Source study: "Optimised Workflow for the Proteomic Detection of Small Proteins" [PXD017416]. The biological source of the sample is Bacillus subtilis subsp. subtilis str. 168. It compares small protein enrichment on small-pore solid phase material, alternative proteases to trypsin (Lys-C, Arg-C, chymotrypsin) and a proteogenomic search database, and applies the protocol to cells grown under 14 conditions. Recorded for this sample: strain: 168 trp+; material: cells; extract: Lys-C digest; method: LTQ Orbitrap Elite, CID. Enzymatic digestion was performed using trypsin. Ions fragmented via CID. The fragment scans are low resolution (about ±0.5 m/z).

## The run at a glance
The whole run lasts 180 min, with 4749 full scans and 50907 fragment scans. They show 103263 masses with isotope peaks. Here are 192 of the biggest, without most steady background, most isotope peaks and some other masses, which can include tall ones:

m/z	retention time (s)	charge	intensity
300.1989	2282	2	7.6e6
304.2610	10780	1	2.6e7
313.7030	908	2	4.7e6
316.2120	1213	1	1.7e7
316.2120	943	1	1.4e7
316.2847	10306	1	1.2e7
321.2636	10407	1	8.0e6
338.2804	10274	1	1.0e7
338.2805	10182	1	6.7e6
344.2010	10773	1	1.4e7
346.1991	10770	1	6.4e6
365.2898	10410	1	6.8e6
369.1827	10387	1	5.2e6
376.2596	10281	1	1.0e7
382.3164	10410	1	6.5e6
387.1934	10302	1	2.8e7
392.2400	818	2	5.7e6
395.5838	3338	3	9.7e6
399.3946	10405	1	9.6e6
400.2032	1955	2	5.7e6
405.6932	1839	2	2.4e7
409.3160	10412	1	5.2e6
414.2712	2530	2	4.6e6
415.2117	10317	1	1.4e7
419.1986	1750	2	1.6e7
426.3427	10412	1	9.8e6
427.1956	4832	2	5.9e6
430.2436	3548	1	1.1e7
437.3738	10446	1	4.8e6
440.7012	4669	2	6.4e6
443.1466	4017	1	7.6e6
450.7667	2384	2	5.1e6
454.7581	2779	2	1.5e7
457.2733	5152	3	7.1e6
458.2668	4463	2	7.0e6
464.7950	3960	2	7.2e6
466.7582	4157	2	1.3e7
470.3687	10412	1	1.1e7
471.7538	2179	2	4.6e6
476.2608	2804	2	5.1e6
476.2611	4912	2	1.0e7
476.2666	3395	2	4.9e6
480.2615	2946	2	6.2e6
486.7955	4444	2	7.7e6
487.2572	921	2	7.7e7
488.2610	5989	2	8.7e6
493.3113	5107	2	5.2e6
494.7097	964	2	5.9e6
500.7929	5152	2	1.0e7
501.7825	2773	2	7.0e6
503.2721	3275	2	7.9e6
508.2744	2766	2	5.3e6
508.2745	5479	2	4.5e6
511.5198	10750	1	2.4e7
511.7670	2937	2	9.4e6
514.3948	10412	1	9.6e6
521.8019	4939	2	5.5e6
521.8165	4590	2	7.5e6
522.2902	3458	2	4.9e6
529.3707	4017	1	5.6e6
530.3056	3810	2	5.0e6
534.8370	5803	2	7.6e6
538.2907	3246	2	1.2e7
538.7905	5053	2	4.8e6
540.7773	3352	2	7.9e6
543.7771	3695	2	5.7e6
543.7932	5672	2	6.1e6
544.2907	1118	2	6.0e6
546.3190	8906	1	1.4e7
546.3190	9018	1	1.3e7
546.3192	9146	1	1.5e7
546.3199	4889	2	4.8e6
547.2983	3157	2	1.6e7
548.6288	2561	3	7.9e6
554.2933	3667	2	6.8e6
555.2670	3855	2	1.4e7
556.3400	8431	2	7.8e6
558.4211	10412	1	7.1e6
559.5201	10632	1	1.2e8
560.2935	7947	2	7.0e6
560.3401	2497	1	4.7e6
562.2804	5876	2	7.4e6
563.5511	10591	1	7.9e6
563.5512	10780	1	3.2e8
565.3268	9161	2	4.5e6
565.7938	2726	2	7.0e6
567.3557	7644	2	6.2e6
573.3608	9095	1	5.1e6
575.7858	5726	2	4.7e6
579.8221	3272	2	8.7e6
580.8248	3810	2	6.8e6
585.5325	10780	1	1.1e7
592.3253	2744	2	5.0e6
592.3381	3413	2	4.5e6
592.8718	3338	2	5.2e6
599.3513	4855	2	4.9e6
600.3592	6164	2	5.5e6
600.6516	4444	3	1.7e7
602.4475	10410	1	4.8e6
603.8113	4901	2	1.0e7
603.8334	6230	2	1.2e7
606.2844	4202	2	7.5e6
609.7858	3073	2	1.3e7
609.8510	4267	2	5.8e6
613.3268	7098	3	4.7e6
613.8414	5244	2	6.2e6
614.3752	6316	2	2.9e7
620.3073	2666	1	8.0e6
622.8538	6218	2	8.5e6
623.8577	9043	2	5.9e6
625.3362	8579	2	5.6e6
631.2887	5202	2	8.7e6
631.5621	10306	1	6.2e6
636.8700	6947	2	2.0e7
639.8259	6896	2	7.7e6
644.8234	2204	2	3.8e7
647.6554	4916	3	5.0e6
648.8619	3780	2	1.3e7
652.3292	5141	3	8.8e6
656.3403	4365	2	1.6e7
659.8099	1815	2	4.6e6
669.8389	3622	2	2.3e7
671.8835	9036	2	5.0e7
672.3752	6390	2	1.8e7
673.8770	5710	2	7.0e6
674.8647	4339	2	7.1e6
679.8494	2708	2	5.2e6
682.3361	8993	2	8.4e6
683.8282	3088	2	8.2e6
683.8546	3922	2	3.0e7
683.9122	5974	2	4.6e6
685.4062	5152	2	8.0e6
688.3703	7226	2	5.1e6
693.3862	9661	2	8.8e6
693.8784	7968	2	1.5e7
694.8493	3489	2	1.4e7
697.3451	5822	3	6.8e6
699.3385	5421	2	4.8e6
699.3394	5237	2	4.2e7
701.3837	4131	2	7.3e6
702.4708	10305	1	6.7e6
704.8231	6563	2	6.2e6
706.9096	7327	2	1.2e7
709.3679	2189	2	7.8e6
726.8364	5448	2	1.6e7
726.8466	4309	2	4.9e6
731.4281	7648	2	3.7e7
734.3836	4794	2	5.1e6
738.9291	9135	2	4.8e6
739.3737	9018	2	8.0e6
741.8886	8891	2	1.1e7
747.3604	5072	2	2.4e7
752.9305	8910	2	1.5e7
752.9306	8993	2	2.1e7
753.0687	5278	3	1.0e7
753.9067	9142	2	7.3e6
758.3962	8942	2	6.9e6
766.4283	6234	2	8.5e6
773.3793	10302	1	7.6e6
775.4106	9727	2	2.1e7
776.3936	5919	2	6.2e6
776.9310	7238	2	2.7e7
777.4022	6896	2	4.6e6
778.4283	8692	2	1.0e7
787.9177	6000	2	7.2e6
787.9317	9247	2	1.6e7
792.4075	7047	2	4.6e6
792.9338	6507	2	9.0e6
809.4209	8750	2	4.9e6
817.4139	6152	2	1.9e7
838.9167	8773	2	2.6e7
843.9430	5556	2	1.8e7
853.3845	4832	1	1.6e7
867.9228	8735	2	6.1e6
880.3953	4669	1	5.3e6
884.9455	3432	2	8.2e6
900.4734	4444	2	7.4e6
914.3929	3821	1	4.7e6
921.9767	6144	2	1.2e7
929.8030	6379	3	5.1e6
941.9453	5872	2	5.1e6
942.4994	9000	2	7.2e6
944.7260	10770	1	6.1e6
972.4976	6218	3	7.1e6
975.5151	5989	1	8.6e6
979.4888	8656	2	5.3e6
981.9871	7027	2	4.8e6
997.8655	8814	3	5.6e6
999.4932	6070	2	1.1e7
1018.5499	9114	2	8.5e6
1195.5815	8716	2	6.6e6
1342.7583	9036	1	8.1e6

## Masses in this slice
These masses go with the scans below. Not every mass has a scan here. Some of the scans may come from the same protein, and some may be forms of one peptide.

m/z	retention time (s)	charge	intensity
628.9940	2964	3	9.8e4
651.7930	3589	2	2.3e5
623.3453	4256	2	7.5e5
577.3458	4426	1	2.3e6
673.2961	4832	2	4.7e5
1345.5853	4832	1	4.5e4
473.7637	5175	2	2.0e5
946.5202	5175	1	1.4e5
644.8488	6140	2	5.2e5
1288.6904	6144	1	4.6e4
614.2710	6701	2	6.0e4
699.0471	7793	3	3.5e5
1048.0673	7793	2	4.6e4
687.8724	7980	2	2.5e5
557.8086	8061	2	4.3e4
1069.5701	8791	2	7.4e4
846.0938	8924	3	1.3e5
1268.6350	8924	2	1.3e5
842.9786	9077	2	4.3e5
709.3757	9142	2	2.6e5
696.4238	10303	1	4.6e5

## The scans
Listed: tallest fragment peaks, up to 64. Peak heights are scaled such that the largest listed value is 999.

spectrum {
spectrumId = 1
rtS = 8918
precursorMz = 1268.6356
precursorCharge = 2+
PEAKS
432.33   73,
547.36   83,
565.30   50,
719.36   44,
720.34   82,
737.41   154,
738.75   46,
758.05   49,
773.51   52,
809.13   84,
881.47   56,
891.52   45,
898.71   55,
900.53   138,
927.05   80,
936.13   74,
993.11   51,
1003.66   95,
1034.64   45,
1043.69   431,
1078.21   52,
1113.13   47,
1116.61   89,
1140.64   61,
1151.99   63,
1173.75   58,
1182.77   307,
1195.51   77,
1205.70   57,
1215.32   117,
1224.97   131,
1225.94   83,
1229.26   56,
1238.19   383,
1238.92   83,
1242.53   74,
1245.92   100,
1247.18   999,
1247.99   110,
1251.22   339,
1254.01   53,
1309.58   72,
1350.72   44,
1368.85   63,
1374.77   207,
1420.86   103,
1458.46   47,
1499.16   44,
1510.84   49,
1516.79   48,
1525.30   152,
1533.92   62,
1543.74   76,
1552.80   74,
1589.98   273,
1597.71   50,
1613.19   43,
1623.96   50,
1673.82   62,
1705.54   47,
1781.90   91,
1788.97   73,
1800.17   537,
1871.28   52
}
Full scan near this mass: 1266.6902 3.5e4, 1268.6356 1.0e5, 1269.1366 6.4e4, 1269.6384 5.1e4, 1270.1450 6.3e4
Interpreted peaks: 432.33 = y4, 547.36 = y5, 773.51 = y7, 1003.66 = y9, 1116.61 = y10, 1245.92 = y11, 1374.77 = y12, 1589.98 = y14, 1800.17 = y16, 900.53 = y16++, 1871.28 = y17, 936.13 = y17++, 993.11 = y18++, 1043.69 = y19++, 1182.77 = y21++, 737.41 = b6, 1034.64 = b9, 1420.86 = b12, 1533.92 = b13, 719.36 = b6-H2O, 720.34 = b6-NH3, 1516.79 = b13-NH3, 809.13 = b14-H2O++
Top hit: (+43.01)-EYDTNAPISKEELTELLDLATK
Estimated probability: 85%
Other candidates: none
From: Putative NAD(P)H nitroreductase YodC (yodC, P81102)

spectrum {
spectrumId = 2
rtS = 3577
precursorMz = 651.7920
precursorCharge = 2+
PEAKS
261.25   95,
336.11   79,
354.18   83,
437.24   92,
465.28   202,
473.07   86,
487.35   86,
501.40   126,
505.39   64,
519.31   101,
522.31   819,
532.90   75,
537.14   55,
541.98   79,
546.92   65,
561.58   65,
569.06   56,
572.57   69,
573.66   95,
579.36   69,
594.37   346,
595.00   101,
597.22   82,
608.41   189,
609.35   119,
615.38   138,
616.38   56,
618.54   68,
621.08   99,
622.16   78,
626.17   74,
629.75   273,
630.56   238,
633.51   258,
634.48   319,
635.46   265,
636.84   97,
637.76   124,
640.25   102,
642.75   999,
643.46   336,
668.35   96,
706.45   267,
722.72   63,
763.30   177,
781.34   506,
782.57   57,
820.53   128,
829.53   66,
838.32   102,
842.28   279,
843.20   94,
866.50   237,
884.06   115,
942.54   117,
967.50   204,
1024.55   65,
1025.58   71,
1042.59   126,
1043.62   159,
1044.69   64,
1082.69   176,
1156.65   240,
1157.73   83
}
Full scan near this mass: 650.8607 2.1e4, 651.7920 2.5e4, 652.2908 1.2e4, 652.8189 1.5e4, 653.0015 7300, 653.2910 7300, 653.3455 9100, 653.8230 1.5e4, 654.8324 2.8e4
Interpreted peaks: 261.25 = y2, 465.28 = y4, 522.31 = y5, 635.46 = y6, 706.45 = y7, 866.50 = y8, 967.50 = y9, 1082.69 = y10, 541.98 = y10++, 336.11 = b3, 437.24 = b4, 597.22 = b5, 668.35 = b6, 781.34 = b7, 838.32 = b8, 1042.59 = b10, 1156.65 = b11, 505.39 = y5-NH3, 532.90 = y10-H2O++, 579.36 = b5-H2O, 763.30 = b7-H2O, 1024.55 = b10-H2O, 642.75 = precursor-H2O++, 1157.73 = b11 M+1
Top hit: GYDTC(+57.02)AIGGFNK
Estimated probability: 99%
Other candidates: none
From: Putative NAD(P)H nitroreductase YodC (yodC, P81102)

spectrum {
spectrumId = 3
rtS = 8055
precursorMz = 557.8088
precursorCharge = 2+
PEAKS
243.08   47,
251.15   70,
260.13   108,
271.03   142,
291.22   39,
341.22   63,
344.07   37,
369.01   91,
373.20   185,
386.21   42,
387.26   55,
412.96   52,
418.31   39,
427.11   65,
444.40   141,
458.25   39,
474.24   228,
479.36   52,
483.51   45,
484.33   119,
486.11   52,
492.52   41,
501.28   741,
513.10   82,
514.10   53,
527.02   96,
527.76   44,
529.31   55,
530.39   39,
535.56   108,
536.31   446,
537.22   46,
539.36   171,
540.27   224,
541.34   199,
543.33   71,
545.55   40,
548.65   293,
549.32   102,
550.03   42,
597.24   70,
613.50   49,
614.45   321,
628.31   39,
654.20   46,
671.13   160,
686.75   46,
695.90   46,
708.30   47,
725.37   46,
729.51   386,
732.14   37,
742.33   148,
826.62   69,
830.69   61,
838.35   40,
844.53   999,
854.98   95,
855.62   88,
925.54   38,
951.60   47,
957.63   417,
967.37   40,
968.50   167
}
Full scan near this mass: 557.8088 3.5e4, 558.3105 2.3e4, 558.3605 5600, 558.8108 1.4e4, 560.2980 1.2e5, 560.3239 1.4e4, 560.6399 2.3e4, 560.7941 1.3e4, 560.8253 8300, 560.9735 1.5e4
Interpreted peaks: 260.13 = y2, 373.20 = y3, 444.40 = y4, 614.45 = y6, 729.51 = y7, 844.53 = y8, 957.63 = y9, 271.03 = b2, 386.21 = b3, 671.13 = b6, 742.33 = b7, 855.62 = b8, 968.50 = b9, 826.62 = y8-H2O, 369.01 = b3-NH3, 597.24 = b5-NH3, 654.20 = b6-NH3, 725.37 = b7-NH3, 838.35 = b8-NH3, 951.60 = b9-NH3, 484.33 = y5-NH3 or b4-NH3, 501.28 = y5 or b4, 548.65 = precursor-H2O++
Top hit: (+43.01)-NIDDLGALLK
Estimated probability: 80%
Other candidates: none
From: Putative aspartate aminotransferase YhdR (yhdR, O07587), if the peptide is right

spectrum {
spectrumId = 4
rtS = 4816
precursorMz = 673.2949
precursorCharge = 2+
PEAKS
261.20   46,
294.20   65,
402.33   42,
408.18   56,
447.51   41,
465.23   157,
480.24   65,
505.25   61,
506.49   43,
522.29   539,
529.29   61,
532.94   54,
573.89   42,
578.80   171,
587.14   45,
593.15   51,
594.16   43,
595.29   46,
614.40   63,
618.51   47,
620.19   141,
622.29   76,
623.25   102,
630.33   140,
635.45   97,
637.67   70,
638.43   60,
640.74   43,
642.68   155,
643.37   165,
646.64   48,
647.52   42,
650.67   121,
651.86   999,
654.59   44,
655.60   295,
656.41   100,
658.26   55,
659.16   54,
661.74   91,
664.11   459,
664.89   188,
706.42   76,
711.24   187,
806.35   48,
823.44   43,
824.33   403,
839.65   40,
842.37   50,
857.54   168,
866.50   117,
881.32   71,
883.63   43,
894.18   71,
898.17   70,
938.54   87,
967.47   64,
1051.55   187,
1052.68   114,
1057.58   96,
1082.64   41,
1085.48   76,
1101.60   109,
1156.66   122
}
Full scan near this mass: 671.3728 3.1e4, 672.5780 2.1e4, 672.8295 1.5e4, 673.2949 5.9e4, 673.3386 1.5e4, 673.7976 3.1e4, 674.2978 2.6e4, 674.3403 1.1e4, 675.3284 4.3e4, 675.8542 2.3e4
Relative to scan 2, this peptide measures about 43.01 Da heavier. The peaks in common include scan 2's y2, y4, y5, y6, y7, y8, y9 and y10. Shifted by that mass: that scan's b4 to 480.24, b6 to 711.24, b7 to 824.33, b8 to 881.32, b10 to 1085.48.
Interpreted peaks: 261.20 = y2, 408.18 = y3, 465.23 = y4, 522.29 = y5, 635.45 = y6, 706.42 = y7, 866.50 = y8, 967.47 = y9, 1082.64 = y10, 623.25 = y11++, 480.24 = b4, 711.24 = b6, 824.33 = b7, 881.32 = b8, 1085.48 = b10, 505.25 = y5-NH3, 622.29 = b5-H2O, 806.35 = b7-H2O, 664.11 = precursor-H2O++
Top hit: (+43.01)-GYDTC(+57.02)AIGGFNK
Estimated probability: 85%
Other candidates: none
From: Putative NAD(P)H nitroreductase YodC (yodC, P81102)

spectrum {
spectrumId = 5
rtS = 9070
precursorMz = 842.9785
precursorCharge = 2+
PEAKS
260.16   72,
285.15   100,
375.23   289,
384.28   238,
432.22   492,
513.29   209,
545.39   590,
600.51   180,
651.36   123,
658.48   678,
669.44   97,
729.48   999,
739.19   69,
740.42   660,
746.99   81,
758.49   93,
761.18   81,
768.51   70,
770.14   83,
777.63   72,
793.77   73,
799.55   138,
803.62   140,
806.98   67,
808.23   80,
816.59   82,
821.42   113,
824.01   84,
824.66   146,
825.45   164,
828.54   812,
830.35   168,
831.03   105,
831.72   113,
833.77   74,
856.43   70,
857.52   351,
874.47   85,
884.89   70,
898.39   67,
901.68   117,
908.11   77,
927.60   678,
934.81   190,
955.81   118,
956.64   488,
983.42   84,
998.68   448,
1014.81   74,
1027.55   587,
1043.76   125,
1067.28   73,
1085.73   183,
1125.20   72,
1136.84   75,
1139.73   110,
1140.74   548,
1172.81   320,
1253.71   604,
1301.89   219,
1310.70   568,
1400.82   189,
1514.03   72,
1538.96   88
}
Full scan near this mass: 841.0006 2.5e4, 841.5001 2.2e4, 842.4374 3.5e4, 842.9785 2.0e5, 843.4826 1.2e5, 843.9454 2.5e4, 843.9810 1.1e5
Interpreted peaks: 260.16 = y2, 375.23 = y3, 432.22 = y4, 545.39 = y5, 658.48 = y6, 729.48 = y7, 828.54 = y8, 927.60 = y9, 998.68 = y10, 1085.73 = y11, 1172.81 = y12, 1301.89 = y13, 651.36 = y13++, 1400.82 = y14, 1514.03 = y15, 285.15 = b2, 384.28 = b3, 513.29 = b4, 600.51 = b5, 758.49 = b7, 857.52 = b8, 956.64 = b9, 1027.55 = b10, 1140.74 = b11, 1253.71 = b12, 1310.70 = b13, 1538.96 = b15, 669.44 = b6-H2O, 740.42 = b7-H2O
Top hit: (+43.01)-QIVESSAVVAILGDLK
Estimated probability: 90%
Other candidates: none
From: Putative NAD(P)H nitroreductase YodC (yodC, P81102)

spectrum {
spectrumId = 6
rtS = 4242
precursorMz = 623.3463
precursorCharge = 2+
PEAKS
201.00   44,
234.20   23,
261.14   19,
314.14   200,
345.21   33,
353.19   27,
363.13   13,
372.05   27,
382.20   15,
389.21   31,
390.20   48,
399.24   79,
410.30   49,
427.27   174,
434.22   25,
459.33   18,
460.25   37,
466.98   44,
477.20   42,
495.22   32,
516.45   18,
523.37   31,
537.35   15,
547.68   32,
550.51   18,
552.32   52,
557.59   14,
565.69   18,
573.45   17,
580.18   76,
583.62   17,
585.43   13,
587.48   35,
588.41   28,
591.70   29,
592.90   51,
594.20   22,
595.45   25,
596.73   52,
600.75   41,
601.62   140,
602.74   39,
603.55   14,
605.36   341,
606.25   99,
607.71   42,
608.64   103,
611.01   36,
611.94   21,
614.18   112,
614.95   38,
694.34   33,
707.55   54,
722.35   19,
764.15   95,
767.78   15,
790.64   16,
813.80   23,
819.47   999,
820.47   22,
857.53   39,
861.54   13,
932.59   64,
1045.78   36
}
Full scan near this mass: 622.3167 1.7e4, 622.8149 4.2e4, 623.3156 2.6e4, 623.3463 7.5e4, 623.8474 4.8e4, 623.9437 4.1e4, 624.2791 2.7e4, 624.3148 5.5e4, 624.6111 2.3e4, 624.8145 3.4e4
Interpreted peaks: 389.21 = y3, 552.32 = y4, 819.47 = y7, 932.59 = y8, 466.98 = y8++, 1045.78 = y9, 523.37 = y9++, 201.00 = b2, 314.14 = b3, 427.27 = b4, 694.34 = b7, 857.53 = b8, 605.36 = b6-H2O, 399.24 = a4, 595.45 = a6, 614.18 = precursor-H2O++, 606.25 = b6-H2O M+1, 820.47 = y7 M+1
Top hit: AELLPVAYNQK
Estimated probability: 99%
Other candidates: none
From: Putative NAD(P)H nitroreductase YodC (yodC, P81102)

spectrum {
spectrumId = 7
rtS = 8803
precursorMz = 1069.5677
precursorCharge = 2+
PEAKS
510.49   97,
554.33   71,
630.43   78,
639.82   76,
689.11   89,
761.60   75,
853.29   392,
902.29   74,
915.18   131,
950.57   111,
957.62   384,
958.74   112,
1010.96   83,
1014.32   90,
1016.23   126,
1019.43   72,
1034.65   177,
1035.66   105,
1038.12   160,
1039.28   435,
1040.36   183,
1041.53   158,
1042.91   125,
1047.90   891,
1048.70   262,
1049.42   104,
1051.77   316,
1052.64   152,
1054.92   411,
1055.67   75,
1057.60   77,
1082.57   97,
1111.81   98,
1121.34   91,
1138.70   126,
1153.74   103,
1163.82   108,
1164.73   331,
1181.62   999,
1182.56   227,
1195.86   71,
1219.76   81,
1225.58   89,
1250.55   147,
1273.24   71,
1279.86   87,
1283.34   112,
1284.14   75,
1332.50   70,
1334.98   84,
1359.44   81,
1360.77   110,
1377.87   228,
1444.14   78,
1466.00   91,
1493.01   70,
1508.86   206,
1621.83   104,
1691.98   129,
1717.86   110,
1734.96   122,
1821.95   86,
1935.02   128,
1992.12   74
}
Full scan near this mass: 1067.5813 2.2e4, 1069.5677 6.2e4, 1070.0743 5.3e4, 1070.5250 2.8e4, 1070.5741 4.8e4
Interpreted peaks: 630.43 = y6, 761.60 = y7, 957.62 = y9, 1219.76 = y11, 853.29 = y15++, 1082.57 = b8, 1181.62 = b9, 639.82 = b10++, 1377.87 = b11, 1508.86 = b12, 1621.83 = b13, 1734.96 = b14, 1821.95 = b15, 1935.02 = b16, 1992.12 = b17, 1360.77 = b11-NH3, 1717.86 = b14-NH3, 958.74 = y9 M+1, 1182.56 = b9 M+1
Top hit: (+43.01)-QFDISERYVPVMLISIGK
Estimated probability: 70%
Other candidates: none
From: Putative NAD(P)H nitroreductase YodC (yodC, P81102), if the peptide is right

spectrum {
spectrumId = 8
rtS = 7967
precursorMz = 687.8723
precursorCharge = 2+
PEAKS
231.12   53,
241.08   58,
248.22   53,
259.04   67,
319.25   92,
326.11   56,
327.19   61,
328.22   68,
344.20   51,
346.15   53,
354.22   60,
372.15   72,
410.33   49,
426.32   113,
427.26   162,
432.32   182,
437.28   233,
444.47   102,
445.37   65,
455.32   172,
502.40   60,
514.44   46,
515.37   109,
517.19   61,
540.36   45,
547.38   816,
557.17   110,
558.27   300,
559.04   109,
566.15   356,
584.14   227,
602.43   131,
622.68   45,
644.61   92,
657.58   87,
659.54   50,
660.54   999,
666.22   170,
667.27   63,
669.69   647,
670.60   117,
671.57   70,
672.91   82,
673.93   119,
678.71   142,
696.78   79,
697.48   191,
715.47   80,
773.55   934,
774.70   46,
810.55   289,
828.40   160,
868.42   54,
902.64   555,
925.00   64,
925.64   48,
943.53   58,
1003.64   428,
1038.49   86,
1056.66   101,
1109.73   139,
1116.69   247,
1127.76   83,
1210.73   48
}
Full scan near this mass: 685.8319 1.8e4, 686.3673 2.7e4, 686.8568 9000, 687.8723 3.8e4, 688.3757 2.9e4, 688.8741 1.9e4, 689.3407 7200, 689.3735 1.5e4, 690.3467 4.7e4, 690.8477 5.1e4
Relative to scan 1, the neutral mass is about 1161.53 Da lighter. Recurring here: that scan's y4, y5, y7, y9 and y10. Shifted by that mass: that scan's b12 to 259.04 (b2 here), b13 to 372.15 (b3 here).
Interpreted peaks: 248.22 = y2, 319.25 = y3, 432.32 = y4, 547.38 = y5, 660.54 = y6, 773.55 = y7, 902.64 = y8, 1003.64 = y9, 502.40 = y9++, 1116.69 = y10, 259.04 = b2, 372.15 = b3, 602.43 = b5, 715.47 = b6, 828.40 = b7, 943.53 = b8, 1056.66 = b9, 1127.76 = b10, 241.08 = b2-H2O, 354.22 = b3-H2O, 455.32 = b4-H2O, 697.48 = b6-H2O, 810.55 = b7-H2O, 925.64 = b8-H2O, 1109.73 = b10-H2O, 1210.73 = b11-H2O, 344.20 = a3, 774.70 = y7 M+1
Top hit: EELTELLDLATK
Estimated probability: 99%
Other candidates: none
From: Putative NAD(P)H nitroreductase YodC (yodC, P81102)

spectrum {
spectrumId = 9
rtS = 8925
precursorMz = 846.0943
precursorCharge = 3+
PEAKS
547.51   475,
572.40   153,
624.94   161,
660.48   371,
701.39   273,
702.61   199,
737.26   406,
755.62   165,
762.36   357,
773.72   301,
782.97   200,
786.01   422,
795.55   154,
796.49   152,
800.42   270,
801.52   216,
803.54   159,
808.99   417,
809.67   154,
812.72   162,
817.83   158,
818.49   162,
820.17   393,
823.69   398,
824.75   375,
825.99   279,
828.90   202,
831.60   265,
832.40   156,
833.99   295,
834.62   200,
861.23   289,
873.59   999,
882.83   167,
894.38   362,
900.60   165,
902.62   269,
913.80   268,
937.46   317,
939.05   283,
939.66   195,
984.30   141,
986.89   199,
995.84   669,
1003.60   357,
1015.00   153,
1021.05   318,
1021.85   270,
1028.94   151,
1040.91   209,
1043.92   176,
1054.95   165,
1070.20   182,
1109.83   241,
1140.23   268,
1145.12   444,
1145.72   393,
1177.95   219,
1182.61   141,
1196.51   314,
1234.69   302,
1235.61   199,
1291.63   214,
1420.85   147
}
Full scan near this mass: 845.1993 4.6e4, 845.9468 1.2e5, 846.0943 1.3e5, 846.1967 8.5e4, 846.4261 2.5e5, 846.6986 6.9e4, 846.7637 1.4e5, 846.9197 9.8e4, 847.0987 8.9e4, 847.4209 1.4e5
The same neutral mass as scan 1, in a different charge state and at about the same time. Recurring here: that scan's b6, b12, y5, y7, y9, y16++, y19++ and y21++.
Interpreted peaks: 547.51 = y5, 660.48 = y6, 773.72 = y7, 902.62 = y8, 1003.60 = y9, 795.55 = y14++, 900.60 = y16++, 1043.92 = y19++, 1182.61 = y21++, 737.26 = b6, 1291.63 = b11, 1420.85 = b12, 817.83 = b14++, 882.83 = b15++, 939.05 = b16++, 995.84 = b17++, 1109.83 = b19++, 1145.12 = b20++, 873.59 = b15-H2O++
Top hit: (+43.01)-EYDTNAPISKEELTELLDLATK
Estimated probability: 80%
Other candidates: none
From: Putative NAD(P)H nitroreductase YodC (yodC, P81102), if the peptide is right

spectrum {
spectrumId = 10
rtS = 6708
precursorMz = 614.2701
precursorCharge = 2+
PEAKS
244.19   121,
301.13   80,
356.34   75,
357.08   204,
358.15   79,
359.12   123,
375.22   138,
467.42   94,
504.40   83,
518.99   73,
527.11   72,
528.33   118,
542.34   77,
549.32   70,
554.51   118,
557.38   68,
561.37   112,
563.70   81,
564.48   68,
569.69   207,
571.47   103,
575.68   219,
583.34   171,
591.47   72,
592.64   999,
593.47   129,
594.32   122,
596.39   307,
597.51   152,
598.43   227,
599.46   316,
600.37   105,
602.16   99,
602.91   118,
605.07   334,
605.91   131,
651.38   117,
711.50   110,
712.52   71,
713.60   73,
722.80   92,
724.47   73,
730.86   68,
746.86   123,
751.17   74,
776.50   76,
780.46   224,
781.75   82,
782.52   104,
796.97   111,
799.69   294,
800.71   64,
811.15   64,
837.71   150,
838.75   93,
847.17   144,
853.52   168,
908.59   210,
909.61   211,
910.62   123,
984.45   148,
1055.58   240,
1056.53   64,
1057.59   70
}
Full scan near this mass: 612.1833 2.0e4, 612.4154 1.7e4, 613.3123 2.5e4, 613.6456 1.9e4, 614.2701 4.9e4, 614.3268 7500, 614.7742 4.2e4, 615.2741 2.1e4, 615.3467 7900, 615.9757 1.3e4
Interpreted peaks: 375.22 = y3, 504.40 = y4, 651.38 = y5, 780.46 = y6, 1055.58 = y9, 528.33 = y9++, 301.13 = b3, 724.47 = b6, 853.52 = b7, 549.32 = a5, 244.19 = b2 or y2, 984.45 = b8 or y8, 605.07 = precursor-H2O++, 1056.53 = y9 M+1
Top hit: (+43.01)-EAGFEFEMPK
Estimated probability: 90%
Other candidates: none
From: Putative aspartate aminotransferase YhdR (yhdR, O07587)

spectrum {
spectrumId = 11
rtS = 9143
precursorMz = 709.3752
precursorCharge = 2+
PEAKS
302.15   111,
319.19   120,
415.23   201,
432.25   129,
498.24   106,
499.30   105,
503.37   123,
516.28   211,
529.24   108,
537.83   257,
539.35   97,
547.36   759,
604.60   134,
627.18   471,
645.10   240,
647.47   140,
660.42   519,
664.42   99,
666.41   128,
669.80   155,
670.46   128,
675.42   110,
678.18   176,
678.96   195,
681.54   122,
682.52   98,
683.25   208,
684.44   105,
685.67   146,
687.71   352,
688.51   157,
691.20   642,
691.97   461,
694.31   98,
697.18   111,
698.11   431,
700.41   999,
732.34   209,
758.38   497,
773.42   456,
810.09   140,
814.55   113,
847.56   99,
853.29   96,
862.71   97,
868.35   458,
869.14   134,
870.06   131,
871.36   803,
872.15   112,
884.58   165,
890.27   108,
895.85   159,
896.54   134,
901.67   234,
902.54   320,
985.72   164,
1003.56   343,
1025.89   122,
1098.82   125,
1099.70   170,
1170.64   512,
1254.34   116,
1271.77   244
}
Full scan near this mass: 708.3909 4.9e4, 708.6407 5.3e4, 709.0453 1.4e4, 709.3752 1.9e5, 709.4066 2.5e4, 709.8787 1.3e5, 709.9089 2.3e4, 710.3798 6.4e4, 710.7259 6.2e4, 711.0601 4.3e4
Against scan 8, this peptide measures about 43.01 Da heavier. The peaks in common include scan 8's y3, y4, y5, y6, y7, y8 and y9. Shifted by that mass: scan 8's b2 to 302.15, b3 to 415.23, b6 to 758.38, b7 to 871.36, b10 to 1170.64.
Interpreted peaks: 319.19 = y3, 432.25 = y4, 547.36 = y5, 660.42 = y6, 773.42 = y7, 902.54 = y8, 1003.56 = y9, 302.15 = b2, 415.23 = b3, 516.28 = b4, 758.38 = b6, 871.36 = b7, 1170.64 = b10, 1271.77 = b11, 884.58 = y8-H2O, 498.24 = b4-H2O, 1099.70 = b9 or y10-NH3, 700.41 = precursor-H2O++
Top hit: (+43.01)-EELTELLDLATK
Estimated probability: 90%
Other candidates: none
From: Putative NAD(P)H nitroreductase YodC (yodC, P81102)

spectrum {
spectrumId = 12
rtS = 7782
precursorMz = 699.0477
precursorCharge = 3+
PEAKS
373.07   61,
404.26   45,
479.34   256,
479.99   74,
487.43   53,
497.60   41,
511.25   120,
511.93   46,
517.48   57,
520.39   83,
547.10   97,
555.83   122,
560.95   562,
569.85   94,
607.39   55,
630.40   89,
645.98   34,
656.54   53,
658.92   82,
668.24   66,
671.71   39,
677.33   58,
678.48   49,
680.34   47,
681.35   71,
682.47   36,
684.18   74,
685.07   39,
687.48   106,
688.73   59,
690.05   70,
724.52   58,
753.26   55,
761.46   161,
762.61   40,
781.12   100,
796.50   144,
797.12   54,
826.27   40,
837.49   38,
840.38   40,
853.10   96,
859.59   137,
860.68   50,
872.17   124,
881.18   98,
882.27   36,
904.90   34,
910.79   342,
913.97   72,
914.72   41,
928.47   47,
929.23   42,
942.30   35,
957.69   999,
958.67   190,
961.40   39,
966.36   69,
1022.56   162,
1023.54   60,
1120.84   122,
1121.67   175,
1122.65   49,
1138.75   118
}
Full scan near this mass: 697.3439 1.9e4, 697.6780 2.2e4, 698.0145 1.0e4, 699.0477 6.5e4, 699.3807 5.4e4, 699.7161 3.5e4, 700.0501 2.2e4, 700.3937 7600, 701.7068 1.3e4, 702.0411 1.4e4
Interpreted peaks: 404.26 = y4, 517.48 = y5, 630.40 = y6, 761.46 = y7, 957.69 = y9, 479.34 = y9++, 796.50 = y14++, 853.10 = y15++, 910.79 = y16++, 1138.75 = b9, 569.85 = b9++, 859.59 = b7-NH3, 1022.56 = b8-NH3, 560.95 = b9-H2O++, 658.92 = b11-H2O++, 781.12 = b13-H2O++, 881.18 = b15-H2O++, 762.61 = y7 M+1, 958.67 = y9 M+1, 1023.54 = b8-NH3 M+1
Top hit: QFDISERYVPVMLISIGK
Estimated probability: 99%
Other candidates: none
From: Putative NAD(P)H nitroreductase YodC (yodC, P81102)

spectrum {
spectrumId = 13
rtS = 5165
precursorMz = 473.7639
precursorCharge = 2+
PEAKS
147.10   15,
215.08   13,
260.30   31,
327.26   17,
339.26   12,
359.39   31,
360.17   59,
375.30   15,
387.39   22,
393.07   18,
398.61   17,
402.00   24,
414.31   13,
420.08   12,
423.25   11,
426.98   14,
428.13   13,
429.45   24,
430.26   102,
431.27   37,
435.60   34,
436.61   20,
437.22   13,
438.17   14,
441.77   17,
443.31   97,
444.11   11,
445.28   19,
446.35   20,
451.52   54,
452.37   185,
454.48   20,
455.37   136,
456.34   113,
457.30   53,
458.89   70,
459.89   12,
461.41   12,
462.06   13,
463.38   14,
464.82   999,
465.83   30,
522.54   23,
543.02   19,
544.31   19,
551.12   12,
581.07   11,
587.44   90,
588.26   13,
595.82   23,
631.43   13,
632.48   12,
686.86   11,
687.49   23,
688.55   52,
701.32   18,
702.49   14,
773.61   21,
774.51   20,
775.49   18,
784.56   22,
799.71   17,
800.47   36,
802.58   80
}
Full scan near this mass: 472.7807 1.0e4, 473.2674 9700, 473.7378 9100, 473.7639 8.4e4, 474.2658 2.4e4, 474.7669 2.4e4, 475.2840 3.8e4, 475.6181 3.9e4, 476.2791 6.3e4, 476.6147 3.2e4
Interpreted peaks: 260.30 = y2, 359.39 = y3, 587.44 = y5, 688.55 = y6, 802.58 = y7, 402.00 = y7++, 360.17 = b3, 687.49 = b6, 800.47 = b7, 784.56 = y7-H2O, 455.37 = b4-H2O, 464.82 = precursor-H2O++
Top hit: (+43.01)-TNTLDVLK
Estimated probability: 90%
Other candidates: none
From: Putative NAD(P)H nitroreductase YodC (yodC, P81102)

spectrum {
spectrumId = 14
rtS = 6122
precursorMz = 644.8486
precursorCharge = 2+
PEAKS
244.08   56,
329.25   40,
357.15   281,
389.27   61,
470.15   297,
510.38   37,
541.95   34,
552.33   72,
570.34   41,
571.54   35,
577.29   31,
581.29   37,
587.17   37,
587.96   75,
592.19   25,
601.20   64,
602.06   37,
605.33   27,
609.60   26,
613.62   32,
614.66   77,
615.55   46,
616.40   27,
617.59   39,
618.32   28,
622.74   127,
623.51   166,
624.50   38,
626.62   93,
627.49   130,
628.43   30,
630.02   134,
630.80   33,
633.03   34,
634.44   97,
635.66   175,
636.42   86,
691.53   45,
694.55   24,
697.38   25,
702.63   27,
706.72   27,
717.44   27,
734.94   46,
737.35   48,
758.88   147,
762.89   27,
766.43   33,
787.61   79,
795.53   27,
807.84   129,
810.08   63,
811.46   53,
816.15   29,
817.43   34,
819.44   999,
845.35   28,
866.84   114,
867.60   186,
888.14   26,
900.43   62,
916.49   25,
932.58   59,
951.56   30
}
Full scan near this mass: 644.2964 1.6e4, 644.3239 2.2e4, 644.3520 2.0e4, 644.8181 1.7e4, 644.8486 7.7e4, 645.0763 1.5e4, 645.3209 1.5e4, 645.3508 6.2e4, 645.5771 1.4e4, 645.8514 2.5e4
Relative to scan 6, this peptide measures about 43.00 Da heavier. Shared peaks include scan 6's y3, y4, y7 and y8. Moved by the same mass: scan 6's b2 to 244.08, b3 to 357.15, b4 to 470.15, b7 to 737.35, b8 to 900.43.
Interpreted peaks: 389.27 = y3, 552.33 = y4, 623.51 = y5, 819.44 = y7, 932.58 = y8, 244.08 = b2, 357.15 = b3, 470.15 = b4, 737.35 = b7, 900.43 = b8, 329.25 = a3, 635.66 = precursor-H2O++, 624.50 = y5 M+1
Top hit: (+43.01)-AELLPVAYNQK
Estimated probability: 90%
Other candidates: none
From: Putative NAD(P)H nitroreductase YodC (yodC, P81102)

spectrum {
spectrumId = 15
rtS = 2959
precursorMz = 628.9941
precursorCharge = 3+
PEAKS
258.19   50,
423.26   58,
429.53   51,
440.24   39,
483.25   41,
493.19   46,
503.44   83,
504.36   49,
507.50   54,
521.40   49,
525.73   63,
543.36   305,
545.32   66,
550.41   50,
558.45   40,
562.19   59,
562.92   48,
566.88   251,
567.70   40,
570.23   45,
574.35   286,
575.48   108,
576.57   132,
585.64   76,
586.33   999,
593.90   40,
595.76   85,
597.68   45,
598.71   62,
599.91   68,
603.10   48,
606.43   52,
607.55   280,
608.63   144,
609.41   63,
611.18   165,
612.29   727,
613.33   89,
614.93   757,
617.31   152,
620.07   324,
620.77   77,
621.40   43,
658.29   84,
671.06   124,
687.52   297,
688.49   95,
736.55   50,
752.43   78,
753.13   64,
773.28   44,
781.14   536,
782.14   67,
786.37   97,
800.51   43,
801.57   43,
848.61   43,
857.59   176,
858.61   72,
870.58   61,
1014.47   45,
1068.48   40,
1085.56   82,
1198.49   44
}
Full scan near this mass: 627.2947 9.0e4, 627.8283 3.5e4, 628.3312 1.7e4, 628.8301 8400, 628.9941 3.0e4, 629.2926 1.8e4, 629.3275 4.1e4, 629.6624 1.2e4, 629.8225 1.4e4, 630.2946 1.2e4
Interpreted peaks: 503.44 = y4, 574.35 = y5, 687.52 = y6, 800.51 = y7, 857.59 = y8, 429.53 = y8++, 550.41 = y10++, 671.06 = y12++, 752.43 = y13++, 781.14 = y14++, 566.88 = y15+++, 595.76 = y16+++, 545.32 = b5, 658.29 = b6, 786.37 = b7, 1085.56 = b10, 543.36 = b10++, 599.91 = b11++, 258.19 = y2-H2O, 1068.48 = b10-NH3, 575.48 = y5 M+1, 688.49 = y6 M+1, 858.61 = y8 M+1
Top hit: (+43.01)-GSHGYIQNQGLLAAREK
Estimated probability: 75%
Other candidates: none
From: Putative aspartate aminotransferase YhdR (yhdR, O07587), if the peptide is right

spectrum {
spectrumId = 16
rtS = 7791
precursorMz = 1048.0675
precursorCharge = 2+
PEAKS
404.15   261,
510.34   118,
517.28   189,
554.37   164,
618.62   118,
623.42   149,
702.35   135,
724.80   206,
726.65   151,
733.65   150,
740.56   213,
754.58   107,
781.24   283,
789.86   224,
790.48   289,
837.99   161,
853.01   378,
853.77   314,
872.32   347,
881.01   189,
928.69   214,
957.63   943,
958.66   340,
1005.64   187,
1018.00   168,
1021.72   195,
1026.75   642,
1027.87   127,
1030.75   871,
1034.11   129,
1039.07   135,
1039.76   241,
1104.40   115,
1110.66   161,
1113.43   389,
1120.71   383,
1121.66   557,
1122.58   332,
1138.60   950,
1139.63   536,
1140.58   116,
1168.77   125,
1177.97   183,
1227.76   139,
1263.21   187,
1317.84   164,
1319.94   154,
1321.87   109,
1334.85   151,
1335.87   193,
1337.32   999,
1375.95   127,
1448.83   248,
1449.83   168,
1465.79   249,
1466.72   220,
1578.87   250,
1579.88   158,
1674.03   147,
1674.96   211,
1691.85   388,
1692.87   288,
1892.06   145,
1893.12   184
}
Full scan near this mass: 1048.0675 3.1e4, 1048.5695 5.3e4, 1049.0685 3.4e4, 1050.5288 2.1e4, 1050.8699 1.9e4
The same neutral mass as scan 12, in a different charge state and at about the same time. The peaks in common include scan 12's b9, y4, y5, y9 and y15++.
Interpreted peaks: 404.15 = y4, 517.28 = y5, 957.63 = y9, 1375.95 = y12, 853.01 = y15++, 1138.60 = b9, 1334.85 = b11, 1465.79 = b12, 733.65 = b12++, 1578.87 = b13, 1691.85 = b14, 1892.06 = b16, 702.35 = b6-H2O, 1674.96 = b14-NH3, 1039.07 = precursor-H2O++, 958.66 = y9 M+1, 1139.63 = b9 M+1, 1466.72 = b12 M+1, 1579.88 = b13 M+1, 1692.87 = b14 M+1, 1893.12 = b16 M+1
Top hit: QFDISERYVPVMLISIGK
Estimated probability: 99%
Other candidates: none
From: Putative NAD(P)H nitroreductase YodC (yodC, P81102)

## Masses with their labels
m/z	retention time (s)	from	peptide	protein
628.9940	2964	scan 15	(+43.01)-GSHGYIQNQGLLAAREK (uncertain)	yhdR, if the peptide is right
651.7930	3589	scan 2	GYDTC(+57.02)AIGGFNK	yodC
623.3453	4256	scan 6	AELLPVAYNQK	yodC
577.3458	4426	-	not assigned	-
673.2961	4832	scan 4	(+43.01)-GYDTC(+57.02)AIGGFNK	yodC
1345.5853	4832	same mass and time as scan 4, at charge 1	(+43.01)-GYDTC(+57.02)AIGGFNK	yodC
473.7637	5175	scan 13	(+43.01)-TNTLDVLK	yodC
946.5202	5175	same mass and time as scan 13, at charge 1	(+43.01)-TNTLDVLK	yodC
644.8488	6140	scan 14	(+43.01)-AELLPVAYNQK	yodC
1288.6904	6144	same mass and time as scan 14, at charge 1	(+43.01)-AELLPVAYNQK	yodC
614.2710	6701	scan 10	(+43.01)-EAGFEFEMPK	yhdR
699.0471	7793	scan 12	QFDISERYVPVMLISIGK	yodC
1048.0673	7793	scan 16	QFDISERYVPVMLISIGK	yodC
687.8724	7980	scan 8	EELTELLDLATK	yodC
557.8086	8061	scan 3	(+43.01)-NIDDLGALLK (uncertain)	yhdR, if the peptide is right
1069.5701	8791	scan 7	(+43.01)-QFDISERYVPVMLISIGK (uncertain)	yodC, if the peptide is right
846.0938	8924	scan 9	(+43.01)-EYDTNAPISKEELTELLDLATK (uncertain)	yodC, if the peptide is right
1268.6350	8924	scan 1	(+43.01)-EYDTNAPISKEELTELLDLATK	yodC
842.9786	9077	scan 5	(+43.01)-QIVESSAVVAILGDLK	yodC
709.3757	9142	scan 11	(+43.01)-EELTELLDLATK	yodC
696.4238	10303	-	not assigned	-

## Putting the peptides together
- Scans 1, 2, 4, 5, 6, 8, 11, 12, 13, 14 and 16: 7 peptides of Putative NAD(P)H nitroreductase YodC (yodC, P81102). These scans cover residues 2-9, 16-37, 59-85, 148-159 and 165-182 of its 202 residues. Scans 7 and 9 may belong here too.